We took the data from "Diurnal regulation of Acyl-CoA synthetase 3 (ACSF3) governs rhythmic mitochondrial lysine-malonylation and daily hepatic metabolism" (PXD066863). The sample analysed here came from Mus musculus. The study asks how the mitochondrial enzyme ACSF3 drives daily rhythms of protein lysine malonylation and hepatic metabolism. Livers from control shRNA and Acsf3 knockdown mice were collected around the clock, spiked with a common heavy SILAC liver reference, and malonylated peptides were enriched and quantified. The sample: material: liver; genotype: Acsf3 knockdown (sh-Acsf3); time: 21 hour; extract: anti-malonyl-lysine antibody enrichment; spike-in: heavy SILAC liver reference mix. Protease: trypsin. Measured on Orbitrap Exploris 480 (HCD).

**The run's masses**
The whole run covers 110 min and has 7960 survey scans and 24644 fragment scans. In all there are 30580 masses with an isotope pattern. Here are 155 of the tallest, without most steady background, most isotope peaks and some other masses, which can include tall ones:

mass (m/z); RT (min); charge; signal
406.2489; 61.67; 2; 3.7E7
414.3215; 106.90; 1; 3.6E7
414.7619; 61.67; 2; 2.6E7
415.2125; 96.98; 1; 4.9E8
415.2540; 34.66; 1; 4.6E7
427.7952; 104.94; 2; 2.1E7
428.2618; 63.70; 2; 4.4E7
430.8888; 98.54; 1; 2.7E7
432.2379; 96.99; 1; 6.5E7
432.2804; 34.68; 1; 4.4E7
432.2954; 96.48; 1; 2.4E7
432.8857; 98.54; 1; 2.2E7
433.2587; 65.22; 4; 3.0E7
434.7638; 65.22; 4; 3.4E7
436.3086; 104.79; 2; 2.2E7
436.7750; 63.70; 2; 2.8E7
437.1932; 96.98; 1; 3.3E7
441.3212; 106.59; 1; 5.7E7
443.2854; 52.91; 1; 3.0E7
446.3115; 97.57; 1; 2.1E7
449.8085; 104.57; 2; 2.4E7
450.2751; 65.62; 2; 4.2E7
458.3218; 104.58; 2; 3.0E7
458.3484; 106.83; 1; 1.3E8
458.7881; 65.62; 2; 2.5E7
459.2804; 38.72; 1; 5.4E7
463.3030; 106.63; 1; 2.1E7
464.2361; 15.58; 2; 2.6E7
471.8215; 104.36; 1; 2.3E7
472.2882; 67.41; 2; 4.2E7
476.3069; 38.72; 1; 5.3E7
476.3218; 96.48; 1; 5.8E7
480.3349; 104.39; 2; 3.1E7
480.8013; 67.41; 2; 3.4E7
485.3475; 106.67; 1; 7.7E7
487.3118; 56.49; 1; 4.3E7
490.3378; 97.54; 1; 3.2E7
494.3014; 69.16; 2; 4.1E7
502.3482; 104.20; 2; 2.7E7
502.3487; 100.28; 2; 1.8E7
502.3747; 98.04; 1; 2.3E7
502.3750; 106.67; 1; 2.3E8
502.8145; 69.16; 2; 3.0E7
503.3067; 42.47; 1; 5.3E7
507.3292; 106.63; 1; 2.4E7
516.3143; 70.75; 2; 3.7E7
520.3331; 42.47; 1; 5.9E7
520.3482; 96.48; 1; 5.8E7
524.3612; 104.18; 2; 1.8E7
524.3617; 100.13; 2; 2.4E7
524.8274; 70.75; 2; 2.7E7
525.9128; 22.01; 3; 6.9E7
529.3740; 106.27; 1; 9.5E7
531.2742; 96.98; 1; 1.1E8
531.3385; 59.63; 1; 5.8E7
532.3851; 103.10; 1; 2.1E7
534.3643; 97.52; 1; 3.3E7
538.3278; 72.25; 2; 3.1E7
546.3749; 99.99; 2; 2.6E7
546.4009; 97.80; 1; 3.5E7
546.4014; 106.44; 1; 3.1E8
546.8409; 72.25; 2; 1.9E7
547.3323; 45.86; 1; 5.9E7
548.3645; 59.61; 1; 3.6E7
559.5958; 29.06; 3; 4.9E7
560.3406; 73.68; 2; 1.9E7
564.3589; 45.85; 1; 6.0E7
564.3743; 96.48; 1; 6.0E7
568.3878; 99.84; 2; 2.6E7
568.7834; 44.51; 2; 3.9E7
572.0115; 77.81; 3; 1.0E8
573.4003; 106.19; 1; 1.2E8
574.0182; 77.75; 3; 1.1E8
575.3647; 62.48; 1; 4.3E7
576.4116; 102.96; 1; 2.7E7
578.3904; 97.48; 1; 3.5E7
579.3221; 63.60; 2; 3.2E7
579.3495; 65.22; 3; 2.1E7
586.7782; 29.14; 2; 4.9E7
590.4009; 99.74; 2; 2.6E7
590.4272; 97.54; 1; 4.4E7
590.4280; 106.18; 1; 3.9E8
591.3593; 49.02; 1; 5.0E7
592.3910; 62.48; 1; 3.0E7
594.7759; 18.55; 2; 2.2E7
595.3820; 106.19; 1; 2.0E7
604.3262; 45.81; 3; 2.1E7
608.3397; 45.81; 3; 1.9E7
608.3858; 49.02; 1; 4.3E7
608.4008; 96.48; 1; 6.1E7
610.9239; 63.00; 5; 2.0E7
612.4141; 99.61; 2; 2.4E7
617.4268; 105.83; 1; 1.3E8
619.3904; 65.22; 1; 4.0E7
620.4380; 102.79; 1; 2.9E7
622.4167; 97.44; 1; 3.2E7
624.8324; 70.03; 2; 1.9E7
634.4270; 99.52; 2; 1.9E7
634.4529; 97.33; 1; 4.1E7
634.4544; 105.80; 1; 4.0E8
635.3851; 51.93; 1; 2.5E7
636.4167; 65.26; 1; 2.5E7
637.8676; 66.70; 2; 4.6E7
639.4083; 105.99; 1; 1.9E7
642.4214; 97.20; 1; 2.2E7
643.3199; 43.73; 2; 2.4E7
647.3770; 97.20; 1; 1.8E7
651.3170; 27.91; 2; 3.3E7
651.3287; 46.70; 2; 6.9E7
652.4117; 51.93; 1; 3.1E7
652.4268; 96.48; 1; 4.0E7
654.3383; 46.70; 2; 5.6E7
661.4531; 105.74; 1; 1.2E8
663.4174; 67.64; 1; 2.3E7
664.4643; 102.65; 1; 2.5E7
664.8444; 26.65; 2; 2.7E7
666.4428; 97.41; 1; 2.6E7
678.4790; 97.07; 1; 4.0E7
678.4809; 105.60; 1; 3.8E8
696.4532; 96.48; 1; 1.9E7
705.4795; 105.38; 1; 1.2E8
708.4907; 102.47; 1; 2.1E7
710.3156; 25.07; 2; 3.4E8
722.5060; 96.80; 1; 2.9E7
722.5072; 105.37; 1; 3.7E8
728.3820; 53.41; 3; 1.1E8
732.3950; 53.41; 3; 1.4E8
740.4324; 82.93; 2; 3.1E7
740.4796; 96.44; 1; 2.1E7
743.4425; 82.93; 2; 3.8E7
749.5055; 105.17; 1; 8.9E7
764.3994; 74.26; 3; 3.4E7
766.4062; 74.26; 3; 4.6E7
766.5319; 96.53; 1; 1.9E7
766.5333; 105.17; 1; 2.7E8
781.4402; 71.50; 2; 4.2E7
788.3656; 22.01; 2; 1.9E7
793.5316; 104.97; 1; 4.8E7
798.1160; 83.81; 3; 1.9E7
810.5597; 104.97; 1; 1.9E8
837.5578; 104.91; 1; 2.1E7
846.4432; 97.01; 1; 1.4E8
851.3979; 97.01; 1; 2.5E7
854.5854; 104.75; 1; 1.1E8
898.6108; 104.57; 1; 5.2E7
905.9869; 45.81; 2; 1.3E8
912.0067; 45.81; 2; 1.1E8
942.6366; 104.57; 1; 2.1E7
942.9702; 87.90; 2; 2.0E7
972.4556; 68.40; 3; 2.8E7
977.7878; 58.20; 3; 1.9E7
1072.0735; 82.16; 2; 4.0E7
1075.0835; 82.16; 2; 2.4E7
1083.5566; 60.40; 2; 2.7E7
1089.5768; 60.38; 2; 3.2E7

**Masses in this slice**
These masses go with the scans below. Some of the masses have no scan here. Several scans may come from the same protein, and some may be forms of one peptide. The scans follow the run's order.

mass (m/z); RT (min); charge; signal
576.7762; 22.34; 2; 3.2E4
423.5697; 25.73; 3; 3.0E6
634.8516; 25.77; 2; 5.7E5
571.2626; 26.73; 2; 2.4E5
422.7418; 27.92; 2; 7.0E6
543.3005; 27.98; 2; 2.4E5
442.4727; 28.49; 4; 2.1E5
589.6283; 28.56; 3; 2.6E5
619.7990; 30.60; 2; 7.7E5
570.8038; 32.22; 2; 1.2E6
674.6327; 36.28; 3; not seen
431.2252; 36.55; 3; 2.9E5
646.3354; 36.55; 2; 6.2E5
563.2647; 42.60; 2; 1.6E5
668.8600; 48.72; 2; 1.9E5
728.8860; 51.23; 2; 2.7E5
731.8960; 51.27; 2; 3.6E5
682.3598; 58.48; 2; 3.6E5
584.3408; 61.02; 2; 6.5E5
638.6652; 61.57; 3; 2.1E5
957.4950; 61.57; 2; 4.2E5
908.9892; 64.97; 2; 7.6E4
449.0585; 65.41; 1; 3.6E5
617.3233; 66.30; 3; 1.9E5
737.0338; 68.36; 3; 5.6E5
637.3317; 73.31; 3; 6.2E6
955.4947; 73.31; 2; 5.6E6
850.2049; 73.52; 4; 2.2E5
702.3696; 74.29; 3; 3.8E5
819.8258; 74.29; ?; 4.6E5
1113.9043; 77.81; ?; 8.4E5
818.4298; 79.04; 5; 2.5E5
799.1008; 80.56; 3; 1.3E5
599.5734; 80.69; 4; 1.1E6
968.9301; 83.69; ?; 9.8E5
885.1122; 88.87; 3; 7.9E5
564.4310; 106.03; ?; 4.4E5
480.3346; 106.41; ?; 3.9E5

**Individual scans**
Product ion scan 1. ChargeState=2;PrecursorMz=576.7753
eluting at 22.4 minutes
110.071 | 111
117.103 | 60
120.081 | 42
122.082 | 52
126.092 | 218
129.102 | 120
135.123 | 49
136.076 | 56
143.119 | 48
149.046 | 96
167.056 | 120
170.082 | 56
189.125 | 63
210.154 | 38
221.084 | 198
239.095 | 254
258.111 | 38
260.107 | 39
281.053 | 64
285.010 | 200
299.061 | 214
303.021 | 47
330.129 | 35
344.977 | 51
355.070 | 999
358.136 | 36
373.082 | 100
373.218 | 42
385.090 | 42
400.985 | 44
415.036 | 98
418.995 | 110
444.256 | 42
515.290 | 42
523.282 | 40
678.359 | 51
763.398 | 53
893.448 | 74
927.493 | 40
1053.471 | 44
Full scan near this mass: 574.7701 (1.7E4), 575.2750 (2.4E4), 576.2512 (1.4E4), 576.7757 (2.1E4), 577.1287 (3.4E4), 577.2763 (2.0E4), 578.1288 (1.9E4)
Peptide: VC[Carbamidomethyl]SQYAAYGK[Label:13C(6)], highly likely, 90%
Ion assignments:
y1-H2O 135.123
immonium Y 136.076
y2 210.154
b2 260.107
y3 373.218
y4 444.256
y5 515.290
y6 678.359
y8 893.448
y9 1053.471

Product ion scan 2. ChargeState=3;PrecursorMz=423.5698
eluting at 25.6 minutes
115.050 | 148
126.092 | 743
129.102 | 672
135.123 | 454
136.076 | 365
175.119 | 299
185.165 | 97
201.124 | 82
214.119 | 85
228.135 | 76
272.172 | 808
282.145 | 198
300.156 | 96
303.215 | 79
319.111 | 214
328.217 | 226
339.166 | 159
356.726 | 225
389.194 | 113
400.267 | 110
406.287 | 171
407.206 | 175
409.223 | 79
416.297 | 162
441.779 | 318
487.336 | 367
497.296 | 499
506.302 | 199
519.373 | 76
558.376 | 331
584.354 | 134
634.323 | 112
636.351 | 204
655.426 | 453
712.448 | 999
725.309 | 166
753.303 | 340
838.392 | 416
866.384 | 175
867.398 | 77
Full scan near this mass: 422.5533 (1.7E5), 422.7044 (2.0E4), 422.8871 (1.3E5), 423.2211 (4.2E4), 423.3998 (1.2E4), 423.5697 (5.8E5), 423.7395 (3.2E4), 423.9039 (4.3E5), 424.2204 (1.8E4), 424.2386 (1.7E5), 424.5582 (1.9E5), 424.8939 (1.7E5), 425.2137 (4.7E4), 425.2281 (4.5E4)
Peptide: GGVEK[Malonyl]GPAALRK, almost certain, 99%
Ion assignments:
b2 115.050
y1-H2O 129.102
b3 214.119
y2 303.215
y6++ 328.217
y7++ 356.726
y3 416.297
y4 487.336
y5 558.376
y6 655.426
y7 712.448

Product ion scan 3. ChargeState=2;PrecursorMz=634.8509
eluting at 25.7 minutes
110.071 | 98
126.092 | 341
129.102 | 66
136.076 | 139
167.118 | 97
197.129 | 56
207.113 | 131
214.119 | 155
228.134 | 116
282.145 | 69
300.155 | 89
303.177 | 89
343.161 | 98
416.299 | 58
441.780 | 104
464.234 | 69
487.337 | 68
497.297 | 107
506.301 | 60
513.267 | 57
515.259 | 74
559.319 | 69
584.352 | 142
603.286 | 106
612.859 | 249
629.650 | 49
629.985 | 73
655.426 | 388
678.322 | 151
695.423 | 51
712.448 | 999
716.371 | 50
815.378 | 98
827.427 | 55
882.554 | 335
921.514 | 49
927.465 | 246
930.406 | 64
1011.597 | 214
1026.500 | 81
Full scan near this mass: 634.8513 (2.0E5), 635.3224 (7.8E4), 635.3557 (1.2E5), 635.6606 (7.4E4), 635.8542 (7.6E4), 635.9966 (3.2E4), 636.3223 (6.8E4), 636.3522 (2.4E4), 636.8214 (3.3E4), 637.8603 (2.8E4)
Same neutral mass as scan 2, at another charge and at about the same time. The peaks in common include scan 2's b3, y3, y4, y6 and y7.
Peptide: GGVEK[Malonyl]GPAALRK, almost certain, 99%
Ion assignments:
y1-H2O 129.102
b3 214.119
b4 343.161
y3 416.299
y4 487.337
y6 655.426
y7-NH3 695.423
y7 712.448

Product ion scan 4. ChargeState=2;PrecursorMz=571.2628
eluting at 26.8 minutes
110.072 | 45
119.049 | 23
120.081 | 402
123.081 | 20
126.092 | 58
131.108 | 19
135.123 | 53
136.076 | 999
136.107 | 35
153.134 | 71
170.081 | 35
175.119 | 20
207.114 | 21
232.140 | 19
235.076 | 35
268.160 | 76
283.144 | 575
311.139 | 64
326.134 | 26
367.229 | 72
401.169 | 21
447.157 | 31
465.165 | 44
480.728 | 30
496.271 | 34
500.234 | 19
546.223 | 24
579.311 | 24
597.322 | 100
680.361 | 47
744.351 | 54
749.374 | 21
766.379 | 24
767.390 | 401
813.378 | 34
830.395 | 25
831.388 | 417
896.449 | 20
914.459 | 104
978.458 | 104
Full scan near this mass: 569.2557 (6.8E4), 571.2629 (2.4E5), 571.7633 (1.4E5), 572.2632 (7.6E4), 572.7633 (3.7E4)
Peptide: YFSM[Oxidation]TEVDK[Label:13C(6)], almost certain, 99%
Ion assignments:
immonium F 120.081
y1-H2O 135.123
immonium Y 136.076
y1-NH3 136.107
y1 153.134
internal SM[Oxidation] 235.076
y2 268.160
a2 283.144
b2 311.139
y3 367.229
internal SM[Oxidation]TE 465.165
y8-H2O++ 480.728
y4 496.271
y5-H2O 579.311
y5 597.322
y6-CH4SO 680.361
y6 744.351
y7-CH4SO 767.390
y7-H2O 813.378
y7 831.388
y8-CH4SO 914.459
y8 978.458

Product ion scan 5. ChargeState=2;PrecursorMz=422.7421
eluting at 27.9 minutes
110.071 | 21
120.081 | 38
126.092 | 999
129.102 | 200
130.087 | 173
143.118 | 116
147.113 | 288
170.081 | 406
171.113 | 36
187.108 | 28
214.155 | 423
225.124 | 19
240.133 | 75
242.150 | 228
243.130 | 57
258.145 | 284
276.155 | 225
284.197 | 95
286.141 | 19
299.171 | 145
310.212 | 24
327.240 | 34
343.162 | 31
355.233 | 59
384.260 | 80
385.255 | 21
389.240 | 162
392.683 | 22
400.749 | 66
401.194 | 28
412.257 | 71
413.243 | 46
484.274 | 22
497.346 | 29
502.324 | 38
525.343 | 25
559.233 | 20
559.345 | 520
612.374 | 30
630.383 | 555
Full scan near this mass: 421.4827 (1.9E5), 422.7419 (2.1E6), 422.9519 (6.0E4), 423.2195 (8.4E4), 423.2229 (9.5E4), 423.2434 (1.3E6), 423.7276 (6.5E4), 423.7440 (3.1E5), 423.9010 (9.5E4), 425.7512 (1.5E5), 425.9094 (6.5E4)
Peptide: K[Malonyl]AGLLEK, almost certain, 99%
Ion assignments:
y1-H2O 129.102
y1-NH3 130.087
internal GL-CO 143.118
y1 147.113
internal GL 171.113
a1 187.108
internal AGL 242.150
a2 258.145
y2 276.155
internal GLL 284.197
b2 286.141
b3 343.162
internal AGLL 355.233
y3 389.240
internal GLLE 413.243
y4 502.324
y5 559.345
y6-H2O 612.374
y6 630.383

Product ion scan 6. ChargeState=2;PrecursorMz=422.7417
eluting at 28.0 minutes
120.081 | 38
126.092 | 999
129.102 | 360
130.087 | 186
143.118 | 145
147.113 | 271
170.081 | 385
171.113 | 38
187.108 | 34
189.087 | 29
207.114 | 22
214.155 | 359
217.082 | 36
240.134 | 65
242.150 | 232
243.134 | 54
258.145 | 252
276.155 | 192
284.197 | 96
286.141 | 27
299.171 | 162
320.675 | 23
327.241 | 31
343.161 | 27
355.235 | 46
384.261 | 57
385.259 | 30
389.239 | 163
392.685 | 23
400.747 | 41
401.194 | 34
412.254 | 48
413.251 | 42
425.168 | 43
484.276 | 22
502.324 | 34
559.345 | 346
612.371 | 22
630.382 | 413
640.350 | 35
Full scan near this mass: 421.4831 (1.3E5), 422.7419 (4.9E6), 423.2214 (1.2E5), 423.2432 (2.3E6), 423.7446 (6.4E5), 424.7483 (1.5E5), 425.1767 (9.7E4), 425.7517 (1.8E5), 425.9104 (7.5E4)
The same precursor as scan 5 and at about the same time. The peaks in common include scan 5's b2, b3, y1, y2, y3, y4, y5 and y6.
Peptide: K[Malonyl]AGLLEK, almost certain, 99%
Ion assignments:
y1-H2O 129.102
y1-NH3 130.087
y1 147.113
a1 187.108
internal AGL 242.150
a2 258.145
y2 276.155
internal GLL 284.197
b2 286.141
b3 343.161
internal AGLL 355.235
y3 389.239
y4 502.324
y5 559.345
y6-H2O 612.371
y6 630.382

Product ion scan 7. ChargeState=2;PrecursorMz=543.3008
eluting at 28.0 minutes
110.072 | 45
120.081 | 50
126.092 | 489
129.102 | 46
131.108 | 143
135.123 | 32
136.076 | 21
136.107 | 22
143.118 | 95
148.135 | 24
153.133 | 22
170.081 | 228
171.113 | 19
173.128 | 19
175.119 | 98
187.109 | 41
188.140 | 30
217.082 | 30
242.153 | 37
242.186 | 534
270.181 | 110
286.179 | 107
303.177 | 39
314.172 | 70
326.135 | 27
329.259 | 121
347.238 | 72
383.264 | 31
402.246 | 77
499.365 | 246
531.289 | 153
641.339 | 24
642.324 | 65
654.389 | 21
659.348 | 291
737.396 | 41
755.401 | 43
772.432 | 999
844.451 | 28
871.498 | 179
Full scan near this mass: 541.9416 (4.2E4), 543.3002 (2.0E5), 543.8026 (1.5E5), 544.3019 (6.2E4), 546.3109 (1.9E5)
Peptide: K[Malonyl]VLQEVQR, almost certain, 99%
Ion assignments:
y1 175.119
a1 187.109
a2 286.179
y2 303.177
b2 314.172
y3 402.246
y4 531.289
y5-H2O 641.339
y5-NH3 642.324
y5 659.348
y6-NH3 755.401
y6 772.432
y7 871.498

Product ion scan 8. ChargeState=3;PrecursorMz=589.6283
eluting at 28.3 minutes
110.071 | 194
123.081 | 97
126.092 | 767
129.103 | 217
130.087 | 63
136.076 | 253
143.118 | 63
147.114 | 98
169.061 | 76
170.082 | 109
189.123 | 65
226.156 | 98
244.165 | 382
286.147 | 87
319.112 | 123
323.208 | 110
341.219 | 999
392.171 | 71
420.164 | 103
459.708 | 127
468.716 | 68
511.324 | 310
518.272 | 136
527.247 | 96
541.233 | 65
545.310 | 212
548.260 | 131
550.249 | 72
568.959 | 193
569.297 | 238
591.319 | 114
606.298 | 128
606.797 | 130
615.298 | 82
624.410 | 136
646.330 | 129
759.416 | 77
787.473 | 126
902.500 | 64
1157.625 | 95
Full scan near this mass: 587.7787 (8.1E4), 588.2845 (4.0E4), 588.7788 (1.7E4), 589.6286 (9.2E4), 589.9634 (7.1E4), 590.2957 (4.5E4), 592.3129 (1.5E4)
Peptide: EGNHKPGTDYLK[Malonyl]PPK, highly likely, 90%
Ion assignments:
immonium H 110.071
y1-H2O 129.103
y1-NH3 130.087
immonium Y 136.076
y1 147.114
b2-H2O 169.061
y2-H2O 226.156
y2 244.165
y3-H2O 323.208
y3 341.219
b4-H2O 420.164
b9-H2O++ 459.708
b9++ 468.716
b10-H2O++ 541.233
b5-H2O 548.260
b10++ 550.249
b11++ 606.797

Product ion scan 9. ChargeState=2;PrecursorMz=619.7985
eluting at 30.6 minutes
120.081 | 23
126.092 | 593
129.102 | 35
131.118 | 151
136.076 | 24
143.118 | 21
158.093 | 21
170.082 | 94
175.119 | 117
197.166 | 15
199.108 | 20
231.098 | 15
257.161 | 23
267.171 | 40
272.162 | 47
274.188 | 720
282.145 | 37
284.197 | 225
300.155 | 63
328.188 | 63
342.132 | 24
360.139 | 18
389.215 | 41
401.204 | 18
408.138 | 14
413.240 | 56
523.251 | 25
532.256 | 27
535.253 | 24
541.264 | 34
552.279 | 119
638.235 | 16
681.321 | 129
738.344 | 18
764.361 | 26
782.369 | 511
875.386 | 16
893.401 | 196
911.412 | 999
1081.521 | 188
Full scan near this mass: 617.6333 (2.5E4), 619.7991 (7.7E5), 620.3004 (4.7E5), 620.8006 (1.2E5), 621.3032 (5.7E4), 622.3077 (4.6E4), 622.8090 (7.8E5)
Peptide: LK[Malonyl]ETEYDVR, almost certain, 99%
Ion assignments:
immonium Y 136.076
y1-NH3 158.093
y1 175.119
internal ET 231.098
y2-NH3 257.161
y2 274.188
b2 328.188
internal ETE-H2O 342.132
internal ETE 360.139
y3 389.215
internal EYD 408.138
y4-NH3 535.253
y4 552.279
y5 681.321
y6-H2O 764.361
y6 782.369
y7-H2O 893.401
y7 911.412

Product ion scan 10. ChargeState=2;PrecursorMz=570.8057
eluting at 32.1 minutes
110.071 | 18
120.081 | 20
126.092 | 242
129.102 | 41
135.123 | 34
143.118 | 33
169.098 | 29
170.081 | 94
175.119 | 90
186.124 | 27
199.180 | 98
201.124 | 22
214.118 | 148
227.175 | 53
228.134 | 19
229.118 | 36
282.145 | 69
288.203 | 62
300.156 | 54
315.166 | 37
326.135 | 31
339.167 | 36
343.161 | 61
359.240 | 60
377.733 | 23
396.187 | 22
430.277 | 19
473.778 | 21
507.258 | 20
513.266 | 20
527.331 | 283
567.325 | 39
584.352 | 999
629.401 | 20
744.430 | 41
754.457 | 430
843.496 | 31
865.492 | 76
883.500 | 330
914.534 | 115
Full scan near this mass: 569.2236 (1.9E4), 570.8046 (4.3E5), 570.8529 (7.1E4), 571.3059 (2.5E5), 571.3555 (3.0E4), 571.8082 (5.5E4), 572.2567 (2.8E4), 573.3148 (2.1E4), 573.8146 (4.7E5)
Compared with scan 3, this peptide measures about 128.09 Da lighter. Recurring here: scan 3's b3 and b4. Moved by the same mass: that scan's y3 to 288.203 (y2 here), y4 to 359.240 (y3 here), y6 to 527.331 (y5 here), y7 to 584.352 (y6 here).
Peptide: GGVEK[Malonyl]GPAALR, almost certain, 99%
Ion assignments:
internal PA 169.098
y1 175.119
a3 186.124
internal VE-CO 201.124
b3 214.118
internal VE 229.118
y2 288.203
a4 315.166
b4 343.161
y3 359.240
y4 430.277
y5 527.331
y6-NH3 567.325
y6 584.352

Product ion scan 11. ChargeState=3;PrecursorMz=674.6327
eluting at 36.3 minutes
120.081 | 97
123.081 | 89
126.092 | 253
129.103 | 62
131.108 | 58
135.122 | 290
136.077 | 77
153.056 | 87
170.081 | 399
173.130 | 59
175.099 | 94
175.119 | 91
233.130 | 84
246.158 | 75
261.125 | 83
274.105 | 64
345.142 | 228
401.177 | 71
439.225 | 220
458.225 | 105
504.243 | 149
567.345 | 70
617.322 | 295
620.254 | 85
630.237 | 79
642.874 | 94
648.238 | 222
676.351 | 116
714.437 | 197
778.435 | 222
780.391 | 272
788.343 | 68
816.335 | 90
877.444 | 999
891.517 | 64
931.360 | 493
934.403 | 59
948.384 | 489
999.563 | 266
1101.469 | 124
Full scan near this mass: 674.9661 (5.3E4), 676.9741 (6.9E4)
Peptide: REDC[Carbamidomethyl]SPADK[Malonyl]PYIEEAR, almost certain, 99%
Ion assignments:
immonium Y 136.077
y1 175.119
internal PY-CO 233.130
y2 246.158
internal PY 261.125
b3 401.177
y7++ 439.225
y4 504.243
y5 617.322
b5-H2O 630.237
b5 648.238
y6 780.391
a7 788.343
b7 816.335
y7 877.444
b8 931.360

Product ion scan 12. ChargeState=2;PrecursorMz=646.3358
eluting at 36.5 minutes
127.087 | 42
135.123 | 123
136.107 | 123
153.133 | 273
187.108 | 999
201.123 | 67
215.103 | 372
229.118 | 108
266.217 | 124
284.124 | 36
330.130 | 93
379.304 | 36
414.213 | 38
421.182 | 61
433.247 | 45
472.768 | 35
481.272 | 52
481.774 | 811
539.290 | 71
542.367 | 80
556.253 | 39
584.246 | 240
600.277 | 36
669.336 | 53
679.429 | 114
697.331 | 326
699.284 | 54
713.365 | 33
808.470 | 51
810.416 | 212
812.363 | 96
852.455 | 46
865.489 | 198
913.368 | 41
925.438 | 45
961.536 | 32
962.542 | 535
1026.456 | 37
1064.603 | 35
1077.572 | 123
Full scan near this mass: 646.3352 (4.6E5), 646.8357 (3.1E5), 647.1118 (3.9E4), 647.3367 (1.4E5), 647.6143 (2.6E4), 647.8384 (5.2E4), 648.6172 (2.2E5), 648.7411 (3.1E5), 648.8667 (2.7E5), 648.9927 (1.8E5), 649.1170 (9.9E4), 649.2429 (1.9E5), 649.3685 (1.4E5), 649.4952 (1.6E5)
Peptide: DVDPGEHYIIK[Label:13C(6)], almost certain, 99%
Ion assignments:
y1-H2O 135.123
y1-NH3 136.107
y1 153.133
a2 187.108
b2 215.103
y2 266.217
internal PGE 284.124
b3 330.130
y3 379.304
internal HYI 414.213
internal PGEH 421.182
y7++ 433.247
y8-H2O++ 472.768
y8++ 481.774
y9++ 539.290
y4 542.367
internal PGEHY 584.246
y5 679.429
internal PGEHYI 697.331
y6 808.470
y7 865.489
b8 913.368
y8 962.542
b9 1026.456
y9 1077.572

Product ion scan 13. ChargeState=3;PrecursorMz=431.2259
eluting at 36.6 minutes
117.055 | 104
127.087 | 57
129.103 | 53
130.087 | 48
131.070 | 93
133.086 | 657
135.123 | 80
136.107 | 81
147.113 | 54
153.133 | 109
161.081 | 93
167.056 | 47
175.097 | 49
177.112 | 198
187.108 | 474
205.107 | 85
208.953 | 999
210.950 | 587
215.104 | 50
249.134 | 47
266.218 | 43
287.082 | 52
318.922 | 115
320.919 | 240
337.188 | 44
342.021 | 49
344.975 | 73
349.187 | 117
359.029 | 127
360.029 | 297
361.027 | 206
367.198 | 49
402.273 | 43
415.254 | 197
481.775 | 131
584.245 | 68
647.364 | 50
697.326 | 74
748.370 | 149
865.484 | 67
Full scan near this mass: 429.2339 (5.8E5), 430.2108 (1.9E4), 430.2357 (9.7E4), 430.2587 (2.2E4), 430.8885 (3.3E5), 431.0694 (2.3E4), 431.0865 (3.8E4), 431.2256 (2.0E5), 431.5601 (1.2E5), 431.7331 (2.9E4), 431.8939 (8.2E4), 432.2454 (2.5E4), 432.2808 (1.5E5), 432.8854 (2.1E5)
The same neutral mass as scan 12, in a different charge state and at about the same time. The peaks in common include scan 12's b2, y1, y2, y7 and y8++.
Peptide: DVDPGEHYIIK[Label:13C(6)], highly likely, 85%
Ion assignments:
y1-H2O 135.123
y1-NH3 136.107
y1 153.133
a2 187.108
b2 215.104
y2 266.218
y8++ 481.775
y7 865.484

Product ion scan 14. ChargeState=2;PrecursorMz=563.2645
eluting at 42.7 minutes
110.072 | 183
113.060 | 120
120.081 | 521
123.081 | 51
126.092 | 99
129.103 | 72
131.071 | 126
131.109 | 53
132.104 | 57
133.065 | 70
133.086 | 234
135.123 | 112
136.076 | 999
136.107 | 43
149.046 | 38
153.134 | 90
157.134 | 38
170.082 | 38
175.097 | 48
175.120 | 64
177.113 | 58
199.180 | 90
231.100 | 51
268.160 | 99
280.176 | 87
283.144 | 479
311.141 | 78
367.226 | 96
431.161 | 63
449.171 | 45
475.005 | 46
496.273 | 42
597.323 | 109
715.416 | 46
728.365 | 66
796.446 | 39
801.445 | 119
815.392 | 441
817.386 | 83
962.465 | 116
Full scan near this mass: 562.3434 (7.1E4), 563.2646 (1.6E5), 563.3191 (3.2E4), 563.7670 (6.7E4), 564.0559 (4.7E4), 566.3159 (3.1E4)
Against scan 4, the neutral mass is about 16.00 Da lighter. Recurring here: that scan's b2, y1, y2, y3, y4 and y5. Moved by the same mass: that scan's y6 to 728.365, y7 to 815.392, y8 to 962.465.
Peptide: YFSMTEVDK[Label:13C(6)], almost certain, 99%
Ion assignments:
immonium F 120.081
y1-H2O 135.123
immonium Y 136.076
y1-NH3 136.107
y1 153.134
internal TE 231.100
y2 268.160
a2 283.144
b2 311.141
y3 367.226
internal SMTE 449.171
y4 496.273
y5 597.323
y6 728.365
y7 815.392
y8 962.465

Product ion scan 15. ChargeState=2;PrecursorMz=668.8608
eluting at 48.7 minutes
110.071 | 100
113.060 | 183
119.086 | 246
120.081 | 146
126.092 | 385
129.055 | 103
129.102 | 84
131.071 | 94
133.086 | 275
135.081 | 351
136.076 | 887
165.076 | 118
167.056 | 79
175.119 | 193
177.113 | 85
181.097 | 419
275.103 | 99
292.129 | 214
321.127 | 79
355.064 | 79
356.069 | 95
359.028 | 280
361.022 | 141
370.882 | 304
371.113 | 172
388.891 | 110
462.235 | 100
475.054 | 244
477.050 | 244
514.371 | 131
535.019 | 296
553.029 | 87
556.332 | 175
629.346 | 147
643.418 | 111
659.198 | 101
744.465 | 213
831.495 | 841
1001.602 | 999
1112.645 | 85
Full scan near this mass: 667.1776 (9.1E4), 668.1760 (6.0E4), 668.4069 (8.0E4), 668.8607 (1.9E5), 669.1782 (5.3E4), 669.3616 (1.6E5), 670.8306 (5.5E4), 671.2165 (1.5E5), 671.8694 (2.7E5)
Peptide: YQK[Malonyl]STELLIR, almost certain, 99%
Ion assignments:
immonium Y 136.076
y1 175.119
b2-NH3 275.103
b2 292.129
y4 514.371
y5 643.418
y6 744.465
y7 831.495

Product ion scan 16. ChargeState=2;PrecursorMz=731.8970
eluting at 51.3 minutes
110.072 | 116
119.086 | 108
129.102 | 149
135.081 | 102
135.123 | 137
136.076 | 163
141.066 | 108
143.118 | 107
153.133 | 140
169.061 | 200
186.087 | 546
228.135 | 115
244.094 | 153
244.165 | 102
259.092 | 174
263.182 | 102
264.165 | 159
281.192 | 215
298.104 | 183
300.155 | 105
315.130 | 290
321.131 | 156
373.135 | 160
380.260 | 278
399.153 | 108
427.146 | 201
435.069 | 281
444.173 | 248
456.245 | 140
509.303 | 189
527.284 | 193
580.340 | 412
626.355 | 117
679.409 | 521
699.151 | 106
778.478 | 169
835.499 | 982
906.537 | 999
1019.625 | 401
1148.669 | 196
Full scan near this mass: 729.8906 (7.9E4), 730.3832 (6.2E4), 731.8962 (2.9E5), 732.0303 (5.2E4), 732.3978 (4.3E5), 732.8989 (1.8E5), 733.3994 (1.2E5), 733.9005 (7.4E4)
Peptide: ANEELAGVVAEVQK[Label:13C(6)], almost certain, 99%
Ion assignments:
y1-H2O 135.123
y1 153.133
b2-NH3 169.061
b2 186.087
internal VQ 228.135
internal NE 244.094
internal EE 259.092
y2-H2O 263.182
y2-NH3 264.165
y2 281.192
b3-NH3 298.104
internal VAE 300.155
b3 315.130
internal NEE 373.135
y3 380.260
b4-NH3 427.146
b4 444.173
y4 509.303
y5 580.340
y6 679.409
y7 778.478
y8 835.499
y9 906.537
y10 1019.625
y11 1148.669

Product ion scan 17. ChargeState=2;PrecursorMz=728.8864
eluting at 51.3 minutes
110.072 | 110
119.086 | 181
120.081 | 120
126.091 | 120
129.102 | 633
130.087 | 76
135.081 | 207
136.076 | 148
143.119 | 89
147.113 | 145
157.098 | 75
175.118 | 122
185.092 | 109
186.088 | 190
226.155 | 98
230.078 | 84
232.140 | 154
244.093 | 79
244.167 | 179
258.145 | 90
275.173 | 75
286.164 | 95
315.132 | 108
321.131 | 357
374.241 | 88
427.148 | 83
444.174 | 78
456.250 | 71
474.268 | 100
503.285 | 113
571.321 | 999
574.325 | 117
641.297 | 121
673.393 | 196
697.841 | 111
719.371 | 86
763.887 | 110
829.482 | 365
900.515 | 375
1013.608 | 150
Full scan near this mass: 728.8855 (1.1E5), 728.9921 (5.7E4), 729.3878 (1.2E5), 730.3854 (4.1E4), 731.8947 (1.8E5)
Against scan 16, this peptide measures about 6.02 Da lighter. Recurring here: that scan's b2, b3 and b4. Moved by the same mass: scan 16's y1 to 147.113, y2 to 275.173, y3 to 374.241, y4 to 503.285, y5 to 574.325.
Peptide: ANEELAGVVAEVQK, almost certain, 99%
Ion assignments:
y1-H2O 129.102
y1-NH3 130.087
y1 147.113
b2 186.088
y2-NH3 258.145
y2 275.173
b3 315.132
y3 374.241
b4-NH3 427.148
b4 444.174
y4 503.285
y5 574.325
y6 673.393
y8 829.482
y9 900.515
y10 1013.608

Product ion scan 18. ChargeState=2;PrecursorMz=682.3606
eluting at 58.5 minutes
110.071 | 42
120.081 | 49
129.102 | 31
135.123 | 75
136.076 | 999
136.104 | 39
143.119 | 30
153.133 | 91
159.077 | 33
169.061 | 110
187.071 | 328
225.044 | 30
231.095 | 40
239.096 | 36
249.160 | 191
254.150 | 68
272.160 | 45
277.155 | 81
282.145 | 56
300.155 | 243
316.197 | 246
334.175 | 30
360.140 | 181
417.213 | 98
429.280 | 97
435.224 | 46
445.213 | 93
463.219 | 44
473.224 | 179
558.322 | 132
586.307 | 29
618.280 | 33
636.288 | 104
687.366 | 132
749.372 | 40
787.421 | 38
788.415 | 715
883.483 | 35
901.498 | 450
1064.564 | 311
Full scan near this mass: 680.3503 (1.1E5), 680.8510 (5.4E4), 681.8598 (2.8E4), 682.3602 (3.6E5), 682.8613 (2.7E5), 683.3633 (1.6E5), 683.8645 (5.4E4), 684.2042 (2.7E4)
Peptide: EGLYITEEIYK[Label:13C(6)], almost certain, 99%
Ion assignments:
y1-H2O 135.123
immonium Y 136.076
y1-NH3 136.104
y1 153.133
a2 159.077
b2-H2O 169.061
b2 187.071
internal LY-CO 249.160
a3 272.160
internal LY 277.155
b3-H2O 282.145
b3 300.155
y2 316.197
internal GLY 334.175
internal TEE 360.140
y3 429.280
a4 435.224
b4-H2O 445.213
b4 463.219
internal ITEE 473.224
y4 558.322
y5 687.366
y6 788.415
y7-H2O 883.483
y7 901.498
y8 1064.564

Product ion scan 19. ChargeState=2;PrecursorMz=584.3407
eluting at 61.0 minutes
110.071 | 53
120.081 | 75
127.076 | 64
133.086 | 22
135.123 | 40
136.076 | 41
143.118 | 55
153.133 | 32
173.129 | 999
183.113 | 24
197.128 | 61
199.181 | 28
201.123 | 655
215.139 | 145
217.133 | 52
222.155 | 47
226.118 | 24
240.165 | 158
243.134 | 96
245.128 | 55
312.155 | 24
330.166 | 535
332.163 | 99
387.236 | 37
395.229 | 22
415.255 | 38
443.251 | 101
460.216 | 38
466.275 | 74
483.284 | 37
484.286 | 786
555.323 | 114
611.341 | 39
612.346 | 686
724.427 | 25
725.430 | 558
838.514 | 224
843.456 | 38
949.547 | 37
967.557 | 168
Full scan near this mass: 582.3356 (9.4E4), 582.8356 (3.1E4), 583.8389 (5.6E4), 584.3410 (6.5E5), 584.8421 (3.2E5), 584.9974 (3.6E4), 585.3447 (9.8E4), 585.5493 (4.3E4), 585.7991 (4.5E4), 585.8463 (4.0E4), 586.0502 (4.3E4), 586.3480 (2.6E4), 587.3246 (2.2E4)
Peptide: SLEIIGAPFSK[Label:13C(6)], almost certain, 99%
Ion assignments:
immonium F 120.081
y1-H2O 135.123
y1 153.133
a2 173.129
b2-H2O 183.113
b2 201.123
internal LE-CO 215.139
internal PF-CO 217.133
y2-H2O 222.155
internal GAP 226.118
y2 240.165
internal LE 243.134
internal PF 245.128
b3-H2O 312.155
b3 330.166
internal PFS 332.163
y3 387.236
a4 415.255
b4 443.251
y4-H2O 466.275
y4 484.286
y5 555.323
y6 612.346
y7 725.430
y8 838.514
y9-H2O 949.547
y9 967.557

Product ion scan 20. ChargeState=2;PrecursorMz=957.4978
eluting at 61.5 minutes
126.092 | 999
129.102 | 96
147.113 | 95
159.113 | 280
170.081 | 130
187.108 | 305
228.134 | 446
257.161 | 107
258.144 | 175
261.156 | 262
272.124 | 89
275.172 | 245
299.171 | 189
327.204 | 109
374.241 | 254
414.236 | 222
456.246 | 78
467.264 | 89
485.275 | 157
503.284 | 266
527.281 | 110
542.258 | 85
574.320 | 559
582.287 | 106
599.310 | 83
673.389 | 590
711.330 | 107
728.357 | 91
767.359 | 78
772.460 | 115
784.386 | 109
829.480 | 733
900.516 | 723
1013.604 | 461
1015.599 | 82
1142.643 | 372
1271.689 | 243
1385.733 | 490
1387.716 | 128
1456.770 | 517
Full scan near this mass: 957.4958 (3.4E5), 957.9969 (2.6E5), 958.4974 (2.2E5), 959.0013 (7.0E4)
Compared with scan 17, this peptide measures about 457.22 Da heavier. Recurring here: that scan's y2, y3, y4, y5, y6, y8, y9 and y10.
Peptide: SVGK[Malonyl]ANEELAGVVAEVQK, almost certain, 99%
Ion assignments:
y1-H2O 129.102
y1 147.113
a2 159.113
b2 187.108
internal VQ 228.134
y2-H2O 257.161
y2-NH3 258.144
internal GK[Malonyl] 272.124
y2 275.172
internal AGVV 327.204
y3 374.241
y4-H2O 485.275
y4 503.284
y5 574.320
y6 673.389
y7 772.460
y8 829.480
y9 900.516
y10 1013.604
y11 1142.643
y12 1271.689
y13 1385.733
y14 1456.770

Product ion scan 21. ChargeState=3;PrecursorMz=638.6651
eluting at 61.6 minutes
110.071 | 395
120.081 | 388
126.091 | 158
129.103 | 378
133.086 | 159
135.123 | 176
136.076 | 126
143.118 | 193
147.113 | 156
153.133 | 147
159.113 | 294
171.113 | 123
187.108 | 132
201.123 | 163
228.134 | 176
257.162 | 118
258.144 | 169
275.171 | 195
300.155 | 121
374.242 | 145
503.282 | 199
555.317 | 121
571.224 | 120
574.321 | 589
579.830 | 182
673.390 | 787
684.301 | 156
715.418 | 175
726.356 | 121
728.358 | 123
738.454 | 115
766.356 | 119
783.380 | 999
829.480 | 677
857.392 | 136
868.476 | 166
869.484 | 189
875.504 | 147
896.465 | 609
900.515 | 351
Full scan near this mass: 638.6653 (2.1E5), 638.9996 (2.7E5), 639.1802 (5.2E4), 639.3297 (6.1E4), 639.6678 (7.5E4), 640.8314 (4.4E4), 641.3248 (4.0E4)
Same neutral mass as scan 20, at another charge and at about the same time. Recurring here: that scan's y1, y2, y3, y4, y5, y6, y8 and y9.
Peptide: SVGK[Malonyl]ANEELAGVVAEVQK, almost certain, 99%
Ion assignments:
y1-H2O 129.103
y1 147.113
a2 159.113
b2 187.108
internal AGV 228.134
y2-H2O 257.162
y2-NH3 258.144
y2 275.171
internal VAE 300.155
y3 374.242
y4 503.282
y5 574.321
y6 673.390
y8 829.480
y9 900.515

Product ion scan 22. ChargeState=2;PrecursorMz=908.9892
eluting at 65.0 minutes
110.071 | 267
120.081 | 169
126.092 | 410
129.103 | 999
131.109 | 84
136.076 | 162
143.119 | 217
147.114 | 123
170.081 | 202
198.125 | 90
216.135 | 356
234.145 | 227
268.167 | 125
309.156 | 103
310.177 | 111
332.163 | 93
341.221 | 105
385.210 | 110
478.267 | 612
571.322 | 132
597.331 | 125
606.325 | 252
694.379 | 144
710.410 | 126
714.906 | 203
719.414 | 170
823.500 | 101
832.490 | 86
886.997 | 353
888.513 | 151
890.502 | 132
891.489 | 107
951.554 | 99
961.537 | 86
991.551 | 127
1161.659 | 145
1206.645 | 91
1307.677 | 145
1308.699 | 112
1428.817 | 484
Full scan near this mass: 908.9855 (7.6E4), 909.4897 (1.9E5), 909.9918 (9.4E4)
Peptide: [Acetyl]-SSKPK[Malonyl]SLEIIGAPFSK, highly likely, 90%; alternatively [Acetyl]-SSK[Malonyl]PKSLEIIGAPFSK, less likely, 10%
Ion assignments, assuming the first:
immonium F 120.081
y1-H2O 129.103
y1 147.114
y2-H2O 216.135
y2 234.145
internal PFS 332.163
y4 478.267
b10-H2O++ 597.331
y6 606.325
y7 719.414
y8 832.490
y9 961.537
y11 1161.659

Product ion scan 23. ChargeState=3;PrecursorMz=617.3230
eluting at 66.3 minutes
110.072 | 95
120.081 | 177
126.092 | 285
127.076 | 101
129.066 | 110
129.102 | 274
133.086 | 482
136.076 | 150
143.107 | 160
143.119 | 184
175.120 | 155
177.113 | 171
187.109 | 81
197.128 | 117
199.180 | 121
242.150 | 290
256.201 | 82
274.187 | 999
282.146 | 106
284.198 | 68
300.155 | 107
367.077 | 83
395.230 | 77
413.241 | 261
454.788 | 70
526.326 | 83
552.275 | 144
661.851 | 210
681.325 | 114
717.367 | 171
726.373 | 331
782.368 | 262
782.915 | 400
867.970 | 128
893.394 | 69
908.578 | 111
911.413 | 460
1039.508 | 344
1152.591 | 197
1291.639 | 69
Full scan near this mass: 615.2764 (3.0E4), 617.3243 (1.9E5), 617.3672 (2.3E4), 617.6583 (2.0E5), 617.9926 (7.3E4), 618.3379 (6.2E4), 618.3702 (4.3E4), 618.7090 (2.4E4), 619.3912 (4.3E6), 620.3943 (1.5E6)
Compared with scan 9, the neutral mass is about 611.36 Da heavier. The peaks in common include that scan's y1, y2, y4, y5, y6 and y7.
Peptide: AGLLEK[Malonyl]LKETEYDVR, almost certain, 98%
Ion assignments:
b2 129.066
immonium Y 136.076
y1 175.120
b3 242.150
y2 274.187
internal GLL 284.198
internal GLLE 413.241
y4 552.275
y5 681.325
y6 782.368
y7-H2O 893.394
y7 911.413
y8 1039.508
y9 1152.591

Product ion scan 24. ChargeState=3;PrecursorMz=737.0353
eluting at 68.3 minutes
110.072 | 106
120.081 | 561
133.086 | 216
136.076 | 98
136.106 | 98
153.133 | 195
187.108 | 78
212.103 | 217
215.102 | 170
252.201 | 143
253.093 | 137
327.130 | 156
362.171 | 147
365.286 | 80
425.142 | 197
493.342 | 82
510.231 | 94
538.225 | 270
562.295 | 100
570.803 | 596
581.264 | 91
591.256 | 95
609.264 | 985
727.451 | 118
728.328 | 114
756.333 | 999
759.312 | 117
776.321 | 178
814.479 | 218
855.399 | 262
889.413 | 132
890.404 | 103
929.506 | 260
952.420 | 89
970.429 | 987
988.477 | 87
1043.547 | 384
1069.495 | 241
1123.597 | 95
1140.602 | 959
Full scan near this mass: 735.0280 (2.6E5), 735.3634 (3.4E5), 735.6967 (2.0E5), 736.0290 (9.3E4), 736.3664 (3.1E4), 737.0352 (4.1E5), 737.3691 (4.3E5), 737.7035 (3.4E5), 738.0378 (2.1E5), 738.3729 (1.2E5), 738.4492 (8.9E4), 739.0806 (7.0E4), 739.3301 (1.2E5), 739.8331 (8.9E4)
Peptide: DHGDLAFVDVPNDSSFQIVK[Label:13C(6)], almost certain, 99%
Ion assignments:
immonium H 110.072
immonium F 120.081
y1-NH3 136.106
y1 153.133
internal VD-CO 187.108
internal PN 212.103
internal VD 215.102
y2 252.201
b2 253.093
internal PND 327.130
internal FVD 362.171
y3 365.286
b4 425.142
y4 493.342
a5 510.231
b5 538.225
y10-NH3++ 562.295
y10++ 570.803
a6 581.264
b6-H2O 591.256
b6 609.264
y6 727.451
b7 756.333
y7 814.479
b8 855.399
y8 929.506
b9-H2O 952.420
b9 970.429
y9 1043.547
b10 1069.495
y10 1140.602

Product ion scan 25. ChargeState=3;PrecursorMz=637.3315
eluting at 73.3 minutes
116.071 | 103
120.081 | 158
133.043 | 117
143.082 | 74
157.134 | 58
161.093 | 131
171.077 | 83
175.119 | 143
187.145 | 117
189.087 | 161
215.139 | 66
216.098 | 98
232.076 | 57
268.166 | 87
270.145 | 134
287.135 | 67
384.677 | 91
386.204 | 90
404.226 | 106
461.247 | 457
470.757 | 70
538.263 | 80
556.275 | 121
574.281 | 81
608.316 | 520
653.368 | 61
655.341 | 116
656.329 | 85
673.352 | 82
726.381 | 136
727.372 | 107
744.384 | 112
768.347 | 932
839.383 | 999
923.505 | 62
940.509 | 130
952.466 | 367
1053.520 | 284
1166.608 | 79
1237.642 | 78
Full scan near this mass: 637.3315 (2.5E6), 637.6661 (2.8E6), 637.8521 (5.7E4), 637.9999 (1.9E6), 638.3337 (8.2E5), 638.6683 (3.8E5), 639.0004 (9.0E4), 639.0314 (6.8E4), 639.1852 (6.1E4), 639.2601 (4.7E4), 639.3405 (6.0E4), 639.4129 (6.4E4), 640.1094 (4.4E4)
Peptide: STVNTAVALTLAC[Carbamidomethyl]FGTQR, almost certain, 99%
Ion assignments:
immonium F 120.081
immonium C(cam) 133.043
a2 161.093
b2-H2O 171.077
y1 175.119
internal LT-CO 187.145
b2 189.087
internal LT 215.139
internal NT 216.098
internal AC[Carbamidomethyl] 232.076
b3-H2O 270.145
internal NTA 287.135
y6++ 384.677
internal VNTA 386.204
y3 404.226
y4 461.247
b6-H2O 556.275
b6 574.281
y5 608.316
b7-H2O 655.341
b7-NH3 656.329
b7 673.352
b8-H2O 726.381
b8 744.384
y6 768.347
y7 839.383
b10-H2O 940.509
y8 952.466
y9 1053.520
y10 1166.608
y11 1237.642

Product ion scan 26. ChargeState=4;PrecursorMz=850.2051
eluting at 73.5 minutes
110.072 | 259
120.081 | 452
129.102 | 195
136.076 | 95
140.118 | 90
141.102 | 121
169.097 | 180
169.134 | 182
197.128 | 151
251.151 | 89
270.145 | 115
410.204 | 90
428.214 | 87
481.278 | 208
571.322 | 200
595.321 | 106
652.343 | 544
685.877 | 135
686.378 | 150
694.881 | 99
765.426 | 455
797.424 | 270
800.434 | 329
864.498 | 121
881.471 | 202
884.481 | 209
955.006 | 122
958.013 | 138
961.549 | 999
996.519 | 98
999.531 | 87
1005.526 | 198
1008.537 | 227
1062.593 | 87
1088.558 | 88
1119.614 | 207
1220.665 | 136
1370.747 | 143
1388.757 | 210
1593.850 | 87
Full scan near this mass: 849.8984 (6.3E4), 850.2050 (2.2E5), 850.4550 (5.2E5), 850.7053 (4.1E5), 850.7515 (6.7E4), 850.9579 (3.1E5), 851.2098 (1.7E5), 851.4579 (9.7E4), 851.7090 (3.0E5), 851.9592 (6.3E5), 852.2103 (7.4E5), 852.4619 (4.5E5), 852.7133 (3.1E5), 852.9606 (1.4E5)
Peptide: KRPIHLSFDVDGLDPAFTPATGTPVLGGLSYR, highly likely, 90%
Ion assignments:
immonium H 110.072
immonium F 120.081
immonium Y 136.076
internal PA-CO 141.102
internal PA 169.097
internal PV-CO 169.134
internal PV 197.128
internal IH 251.151
internal TPA 270.145
internal PATGT 428.214
y9++ 481.278
y5 595.321
y6 652.343
y14-H2O++ 685.877
y14-H2O++ iso1 686.378
y14++ 694.881
y7 765.426
b14++ 797.424
y8 864.498
b16++ 881.471
b17++ 955.006
y9 961.549
b18-H2O++ 996.519
b18++ 1005.526
y20-NH3++ 1008.537
y10 1062.593
y11 1119.614
y12 1220.665
y14-H2O 1370.747
y14 1388.757
b14 1593.850

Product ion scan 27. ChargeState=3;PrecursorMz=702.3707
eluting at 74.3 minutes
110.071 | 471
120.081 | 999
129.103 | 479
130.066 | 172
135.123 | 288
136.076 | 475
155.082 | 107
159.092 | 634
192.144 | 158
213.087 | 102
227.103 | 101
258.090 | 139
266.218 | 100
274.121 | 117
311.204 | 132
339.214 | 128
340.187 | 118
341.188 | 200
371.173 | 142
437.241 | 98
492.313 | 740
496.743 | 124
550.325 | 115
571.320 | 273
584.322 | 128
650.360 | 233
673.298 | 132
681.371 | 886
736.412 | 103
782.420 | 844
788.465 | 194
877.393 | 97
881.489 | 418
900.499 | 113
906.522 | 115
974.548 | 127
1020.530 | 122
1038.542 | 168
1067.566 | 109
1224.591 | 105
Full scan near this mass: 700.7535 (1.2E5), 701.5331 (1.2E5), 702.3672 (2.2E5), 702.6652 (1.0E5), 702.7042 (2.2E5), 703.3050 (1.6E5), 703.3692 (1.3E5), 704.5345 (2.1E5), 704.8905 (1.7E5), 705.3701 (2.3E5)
Peptide: GK[Label:13C(6)]FPDVPGFSWVTPC[Carbamidomethyl]ISAK[Label:13C(6)], almost certain, 99%
Ion assignments:
immonium F 120.081
y1-H2O 135.123
internal PG 155.082
immonium W 159.092
b2 192.144
internal PD 213.087
internal PC[Carbamidomethyl] 258.090
internal SW 274.121
y3 311.204
b3 339.214
y6++ 341.188
internal PC[Carbamidomethyl]I 371.173
y5 584.322
b6 650.360
y6 681.371
y7 782.420
y8 881.489
b10-H2O 1020.530
b10 1038.542
y9 1067.566

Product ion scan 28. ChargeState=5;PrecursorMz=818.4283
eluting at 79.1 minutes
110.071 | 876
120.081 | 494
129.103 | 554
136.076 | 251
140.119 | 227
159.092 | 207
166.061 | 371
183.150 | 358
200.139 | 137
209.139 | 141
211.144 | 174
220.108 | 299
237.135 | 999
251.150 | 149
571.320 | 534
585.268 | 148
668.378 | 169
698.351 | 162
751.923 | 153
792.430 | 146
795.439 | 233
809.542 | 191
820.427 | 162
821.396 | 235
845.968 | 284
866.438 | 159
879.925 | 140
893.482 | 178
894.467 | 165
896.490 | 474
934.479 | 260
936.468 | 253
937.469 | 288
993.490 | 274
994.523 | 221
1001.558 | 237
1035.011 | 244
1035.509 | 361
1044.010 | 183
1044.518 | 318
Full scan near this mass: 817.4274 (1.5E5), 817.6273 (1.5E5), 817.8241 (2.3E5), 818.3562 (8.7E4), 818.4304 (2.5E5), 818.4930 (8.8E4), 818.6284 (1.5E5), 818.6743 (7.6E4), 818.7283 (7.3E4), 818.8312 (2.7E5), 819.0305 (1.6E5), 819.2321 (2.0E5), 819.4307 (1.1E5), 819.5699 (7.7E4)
Peptide: VHPDLC[Carbamidomethyl]VIWVDAHTDINTPLTTSSGNLHGQPVSFLLK[Label:13C(6)], highly likely, 90%
Ion assignments:
immonium H 110.071
immonium F 120.081
immonium W 159.092
internal PL-CO 183.150
a2 209.139
internal PL 211.144
b2 237.135
internal LH 251.150
internal PDLC[Carbamidomethyl]V 585.268
internal PDLC[Carbamidomethyl]VI 698.351
y14++ 751.923
y15++ 795.439
b7 821.396
y16++ 845.968
b15++ 879.925
y17++ 896.490
b8 934.479
b16++ 936.468
b17++ 993.490
y19++ 1001.558
b18-H2O++ 1035.011
b18-NH3++ 1035.509
b18++ 1044.010
b18++ iso1 1044.518

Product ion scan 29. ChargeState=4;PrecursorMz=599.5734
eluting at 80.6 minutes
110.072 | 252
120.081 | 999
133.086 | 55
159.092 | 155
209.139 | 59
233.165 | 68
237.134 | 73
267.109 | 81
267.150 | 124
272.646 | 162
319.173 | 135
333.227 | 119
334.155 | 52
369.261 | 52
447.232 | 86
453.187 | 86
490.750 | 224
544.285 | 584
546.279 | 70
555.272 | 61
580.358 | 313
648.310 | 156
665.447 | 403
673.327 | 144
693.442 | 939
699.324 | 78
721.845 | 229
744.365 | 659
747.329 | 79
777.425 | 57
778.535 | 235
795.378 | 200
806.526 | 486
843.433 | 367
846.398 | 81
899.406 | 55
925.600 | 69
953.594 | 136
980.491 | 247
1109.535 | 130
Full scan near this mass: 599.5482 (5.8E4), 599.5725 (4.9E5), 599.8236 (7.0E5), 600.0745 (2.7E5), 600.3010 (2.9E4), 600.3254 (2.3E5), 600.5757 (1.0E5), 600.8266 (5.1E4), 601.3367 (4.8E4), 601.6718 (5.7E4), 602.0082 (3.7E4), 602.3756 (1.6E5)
Peptide: VLRPGGLLFFWEHVAEPQGSR, almost certain, 99%
Ion assignments:
immonium H 110.072
immonium F 120.081
immonium W 159.092
internal HV-CO 209.139
internal HV 237.134
internal EH 267.109
y5++ 272.646
y3 319.173
internal FW 334.155
b3 369.261
y4 447.232
internal WEH 453.187
y9++ 490.750
y5 544.285
y10++ 555.272
b6 580.358
y11++ 648.310
a7 665.447
y6 673.327
b7 693.442
y12++ 721.845
y7 744.365
a8 778.535
y13++ 795.378
b8 806.526
y8 843.433
a9 925.600
b9 953.594
y9 980.491
y10 1109.535

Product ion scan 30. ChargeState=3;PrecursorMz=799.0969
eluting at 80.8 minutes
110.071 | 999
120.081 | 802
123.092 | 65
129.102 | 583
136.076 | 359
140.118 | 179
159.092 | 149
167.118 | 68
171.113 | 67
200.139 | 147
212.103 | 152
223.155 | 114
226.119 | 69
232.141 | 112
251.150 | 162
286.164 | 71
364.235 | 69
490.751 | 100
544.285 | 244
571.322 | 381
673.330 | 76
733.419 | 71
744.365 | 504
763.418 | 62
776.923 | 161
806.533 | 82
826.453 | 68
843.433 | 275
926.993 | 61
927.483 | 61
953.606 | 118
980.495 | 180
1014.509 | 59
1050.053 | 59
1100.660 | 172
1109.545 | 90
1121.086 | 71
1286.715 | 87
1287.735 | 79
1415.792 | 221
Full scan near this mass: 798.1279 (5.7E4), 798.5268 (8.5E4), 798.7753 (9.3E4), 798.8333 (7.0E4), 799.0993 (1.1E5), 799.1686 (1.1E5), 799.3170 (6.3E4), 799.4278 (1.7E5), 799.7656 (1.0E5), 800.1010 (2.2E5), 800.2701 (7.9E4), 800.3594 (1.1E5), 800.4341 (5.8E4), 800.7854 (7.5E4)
The same neutral mass as scan 29, at another charge and at about the same time. Recurring here: scan 29's b9, y5, y6, y7, y8, y9, y9++ and y10.
Peptide: VLRPGGLLFFWEHVAEPQGSR, highly likely, 90%
Ion assignments:
immonium H 110.071
immonium F 120.081
immonium W 159.092
internal GL 171.113
internal PGG 212.103
internal PQ 226.119
y9++ 490.751
y5 544.285
y6 673.330
y7 744.365
b13++ 776.923
b8 806.533
b14++ 826.453
y8 843.433
b9 953.606
y9 980.495
b10 1100.660
y10 1109.545
b12 1415.792

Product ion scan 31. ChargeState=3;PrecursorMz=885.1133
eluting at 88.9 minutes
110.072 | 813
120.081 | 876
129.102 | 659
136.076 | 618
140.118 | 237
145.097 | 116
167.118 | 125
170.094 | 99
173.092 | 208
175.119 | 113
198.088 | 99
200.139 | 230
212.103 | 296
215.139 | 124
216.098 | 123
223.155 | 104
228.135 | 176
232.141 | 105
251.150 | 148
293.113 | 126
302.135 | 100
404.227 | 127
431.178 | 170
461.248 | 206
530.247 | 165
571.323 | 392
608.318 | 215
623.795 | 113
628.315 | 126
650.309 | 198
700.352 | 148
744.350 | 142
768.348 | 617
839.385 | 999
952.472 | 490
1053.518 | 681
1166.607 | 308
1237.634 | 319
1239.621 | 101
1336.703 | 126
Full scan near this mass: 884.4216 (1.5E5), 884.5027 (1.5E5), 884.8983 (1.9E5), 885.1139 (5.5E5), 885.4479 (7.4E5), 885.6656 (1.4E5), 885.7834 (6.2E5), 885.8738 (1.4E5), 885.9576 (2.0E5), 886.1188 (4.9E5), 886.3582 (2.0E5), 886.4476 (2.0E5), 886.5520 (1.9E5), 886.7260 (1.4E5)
Compared with scan 25, the neutral mass is about 743.35 Da heavier. The peaks in common include that scan's y4, y5, y6, y7, y8, y9, y10 and y11.
Peptide: TAEEVK[Malonyl]STVNTAVALTLAC[Carbamidomethyl]FGTQR, almost certain, 99%
Ion assignments:
immonium F 120.081
a2 145.097
b2 173.092
y1 175.119
internal NT-H2O 198.088
internal LT 215.139
internal NT 216.098
b3 302.135
y3 404.227
b4 431.178
y4 461.248
b5 530.247
y5 608.318
b11++ 623.795
b12-H2O++ 650.309
b6 744.350
y6 768.348
y7 839.385
y8 952.472
y9 1053.518
y10 1166.607
y11 1237.634
y12 1336.703

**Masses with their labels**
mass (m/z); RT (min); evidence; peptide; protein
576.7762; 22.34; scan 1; VC[Carbamidomethyl]SQYAAYGK[Label:13C(6)]; Gc
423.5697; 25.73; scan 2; GGVEK[Malonyl]GPAALRK; Arg1
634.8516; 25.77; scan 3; GGVEK[Malonyl]GPAALRK; Arg1
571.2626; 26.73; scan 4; YFSM[Oxidation]TEVDK[Label:13C(6)]; Arg1
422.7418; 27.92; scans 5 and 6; K[Malonyl]AGLLEK; Arg1
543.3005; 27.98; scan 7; K[Malonyl]VLQEVQR; Tmt1b
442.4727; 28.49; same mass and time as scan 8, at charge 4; EGNHKPGTDYLK[Malonyl]PPK; Arg1
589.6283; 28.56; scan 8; EGNHKPGTDYLK[Malonyl]PPK; Arg1
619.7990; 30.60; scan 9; LK[Malonyl]ETEYDVR; Arg1
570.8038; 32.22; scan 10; GGVEK[Malonyl]GPAALR; Arg1
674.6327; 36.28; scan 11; REDC[Carbamidomethyl]SPADK[Malonyl]PYIEEAR; Cmbl
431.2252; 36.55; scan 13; DVDPGEHYIIK[Label:13C(6)]; Arg1
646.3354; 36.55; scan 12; DVDPGEHYIIK[Label:13C(6)]; Arg1
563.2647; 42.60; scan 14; YFSMTEVDK[Label:13C(6)]; Arg1
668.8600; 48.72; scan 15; YQK[Malonyl]STELLIR; H3-3a (or a close relative)
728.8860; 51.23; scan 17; ANEELAGVVAEVQK; Arg1
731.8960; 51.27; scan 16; ANEELAGVVAEVQK[Label:13C(6)]; Arg1
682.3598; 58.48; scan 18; EGLYITEEIYK[Label:13C(6)]; Arg1
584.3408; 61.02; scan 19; SLEIIGAPFSK[Label:13C(6)]; Arg1
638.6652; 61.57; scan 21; SVGK[Malonyl]ANEELAGVVAEVQK; Arg1
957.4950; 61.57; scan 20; SVGK[Malonyl]ANEELAGVVAEVQK; Arg1
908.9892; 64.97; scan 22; [Acetyl]-SSKPK[Malonyl]SLEIIGAPFSK (site uncertain); Arg1
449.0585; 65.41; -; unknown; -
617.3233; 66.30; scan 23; AGLLEK[Malonyl]LKETEYDVR; Arg1
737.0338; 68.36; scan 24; DHGDLAFVDVPNDSSFQIVK[Label:13C(6)]; Arg1
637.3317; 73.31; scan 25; STVNTAVALTLAC[Carbamidomethyl]FGTQR; Arg1
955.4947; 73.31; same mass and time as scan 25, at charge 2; STVNTAVALTLAC[Carbamidomethyl]FGTQR; Arg1
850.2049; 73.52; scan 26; KRPIHLSFDVDGLDPAFTPATGTPVLGGLSYR; Arg1
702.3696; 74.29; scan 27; GK[Label:13C(6)]FPDVPGFSWVTPC[Carbamidomethyl]ISAK[Label:13C(6)]; Arg1
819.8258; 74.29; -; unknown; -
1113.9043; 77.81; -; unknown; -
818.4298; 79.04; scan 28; VHPDLC[Carbamidomethyl]VIWVDAHTDINTPLTTSSGNLHGQPVSFLLK[Label:13C(6)]; Arg1
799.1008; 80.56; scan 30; VLRPGGLLFFWEHVAEPQGSR; Tmt1b
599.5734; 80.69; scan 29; VLRPGGLLFFWEHVAEPQGSR; Tmt1b
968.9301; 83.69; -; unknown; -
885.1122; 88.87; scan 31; TAEEVK[Malonyl]STVNTAVALTLAC[Carbamidomethyl]FGTQR; Arg1
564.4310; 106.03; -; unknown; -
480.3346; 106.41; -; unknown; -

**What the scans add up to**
- Scans 2, 3, 4, 5, 6, 8, 9, 10, 12, 13, 14, 16, 17, 18, 19, 20, 21, 22, 23, 24, 25, 26, 27, 28 and 31: 19 peptides of Arginase-1 (Arg1, Q61176). These scans cover residues 2-17, 22-68, 72-89, 114-150, 154-172, 181-191, 197-205, 224-266 and 285-323 of its 323 residues.
- Scans 7, 29 and 30: 2 peptides of Thiol S-methyltransferase TMT1B (Tmt1b, Q9DD20). These scans cover residues 155-183 of its 244 residues.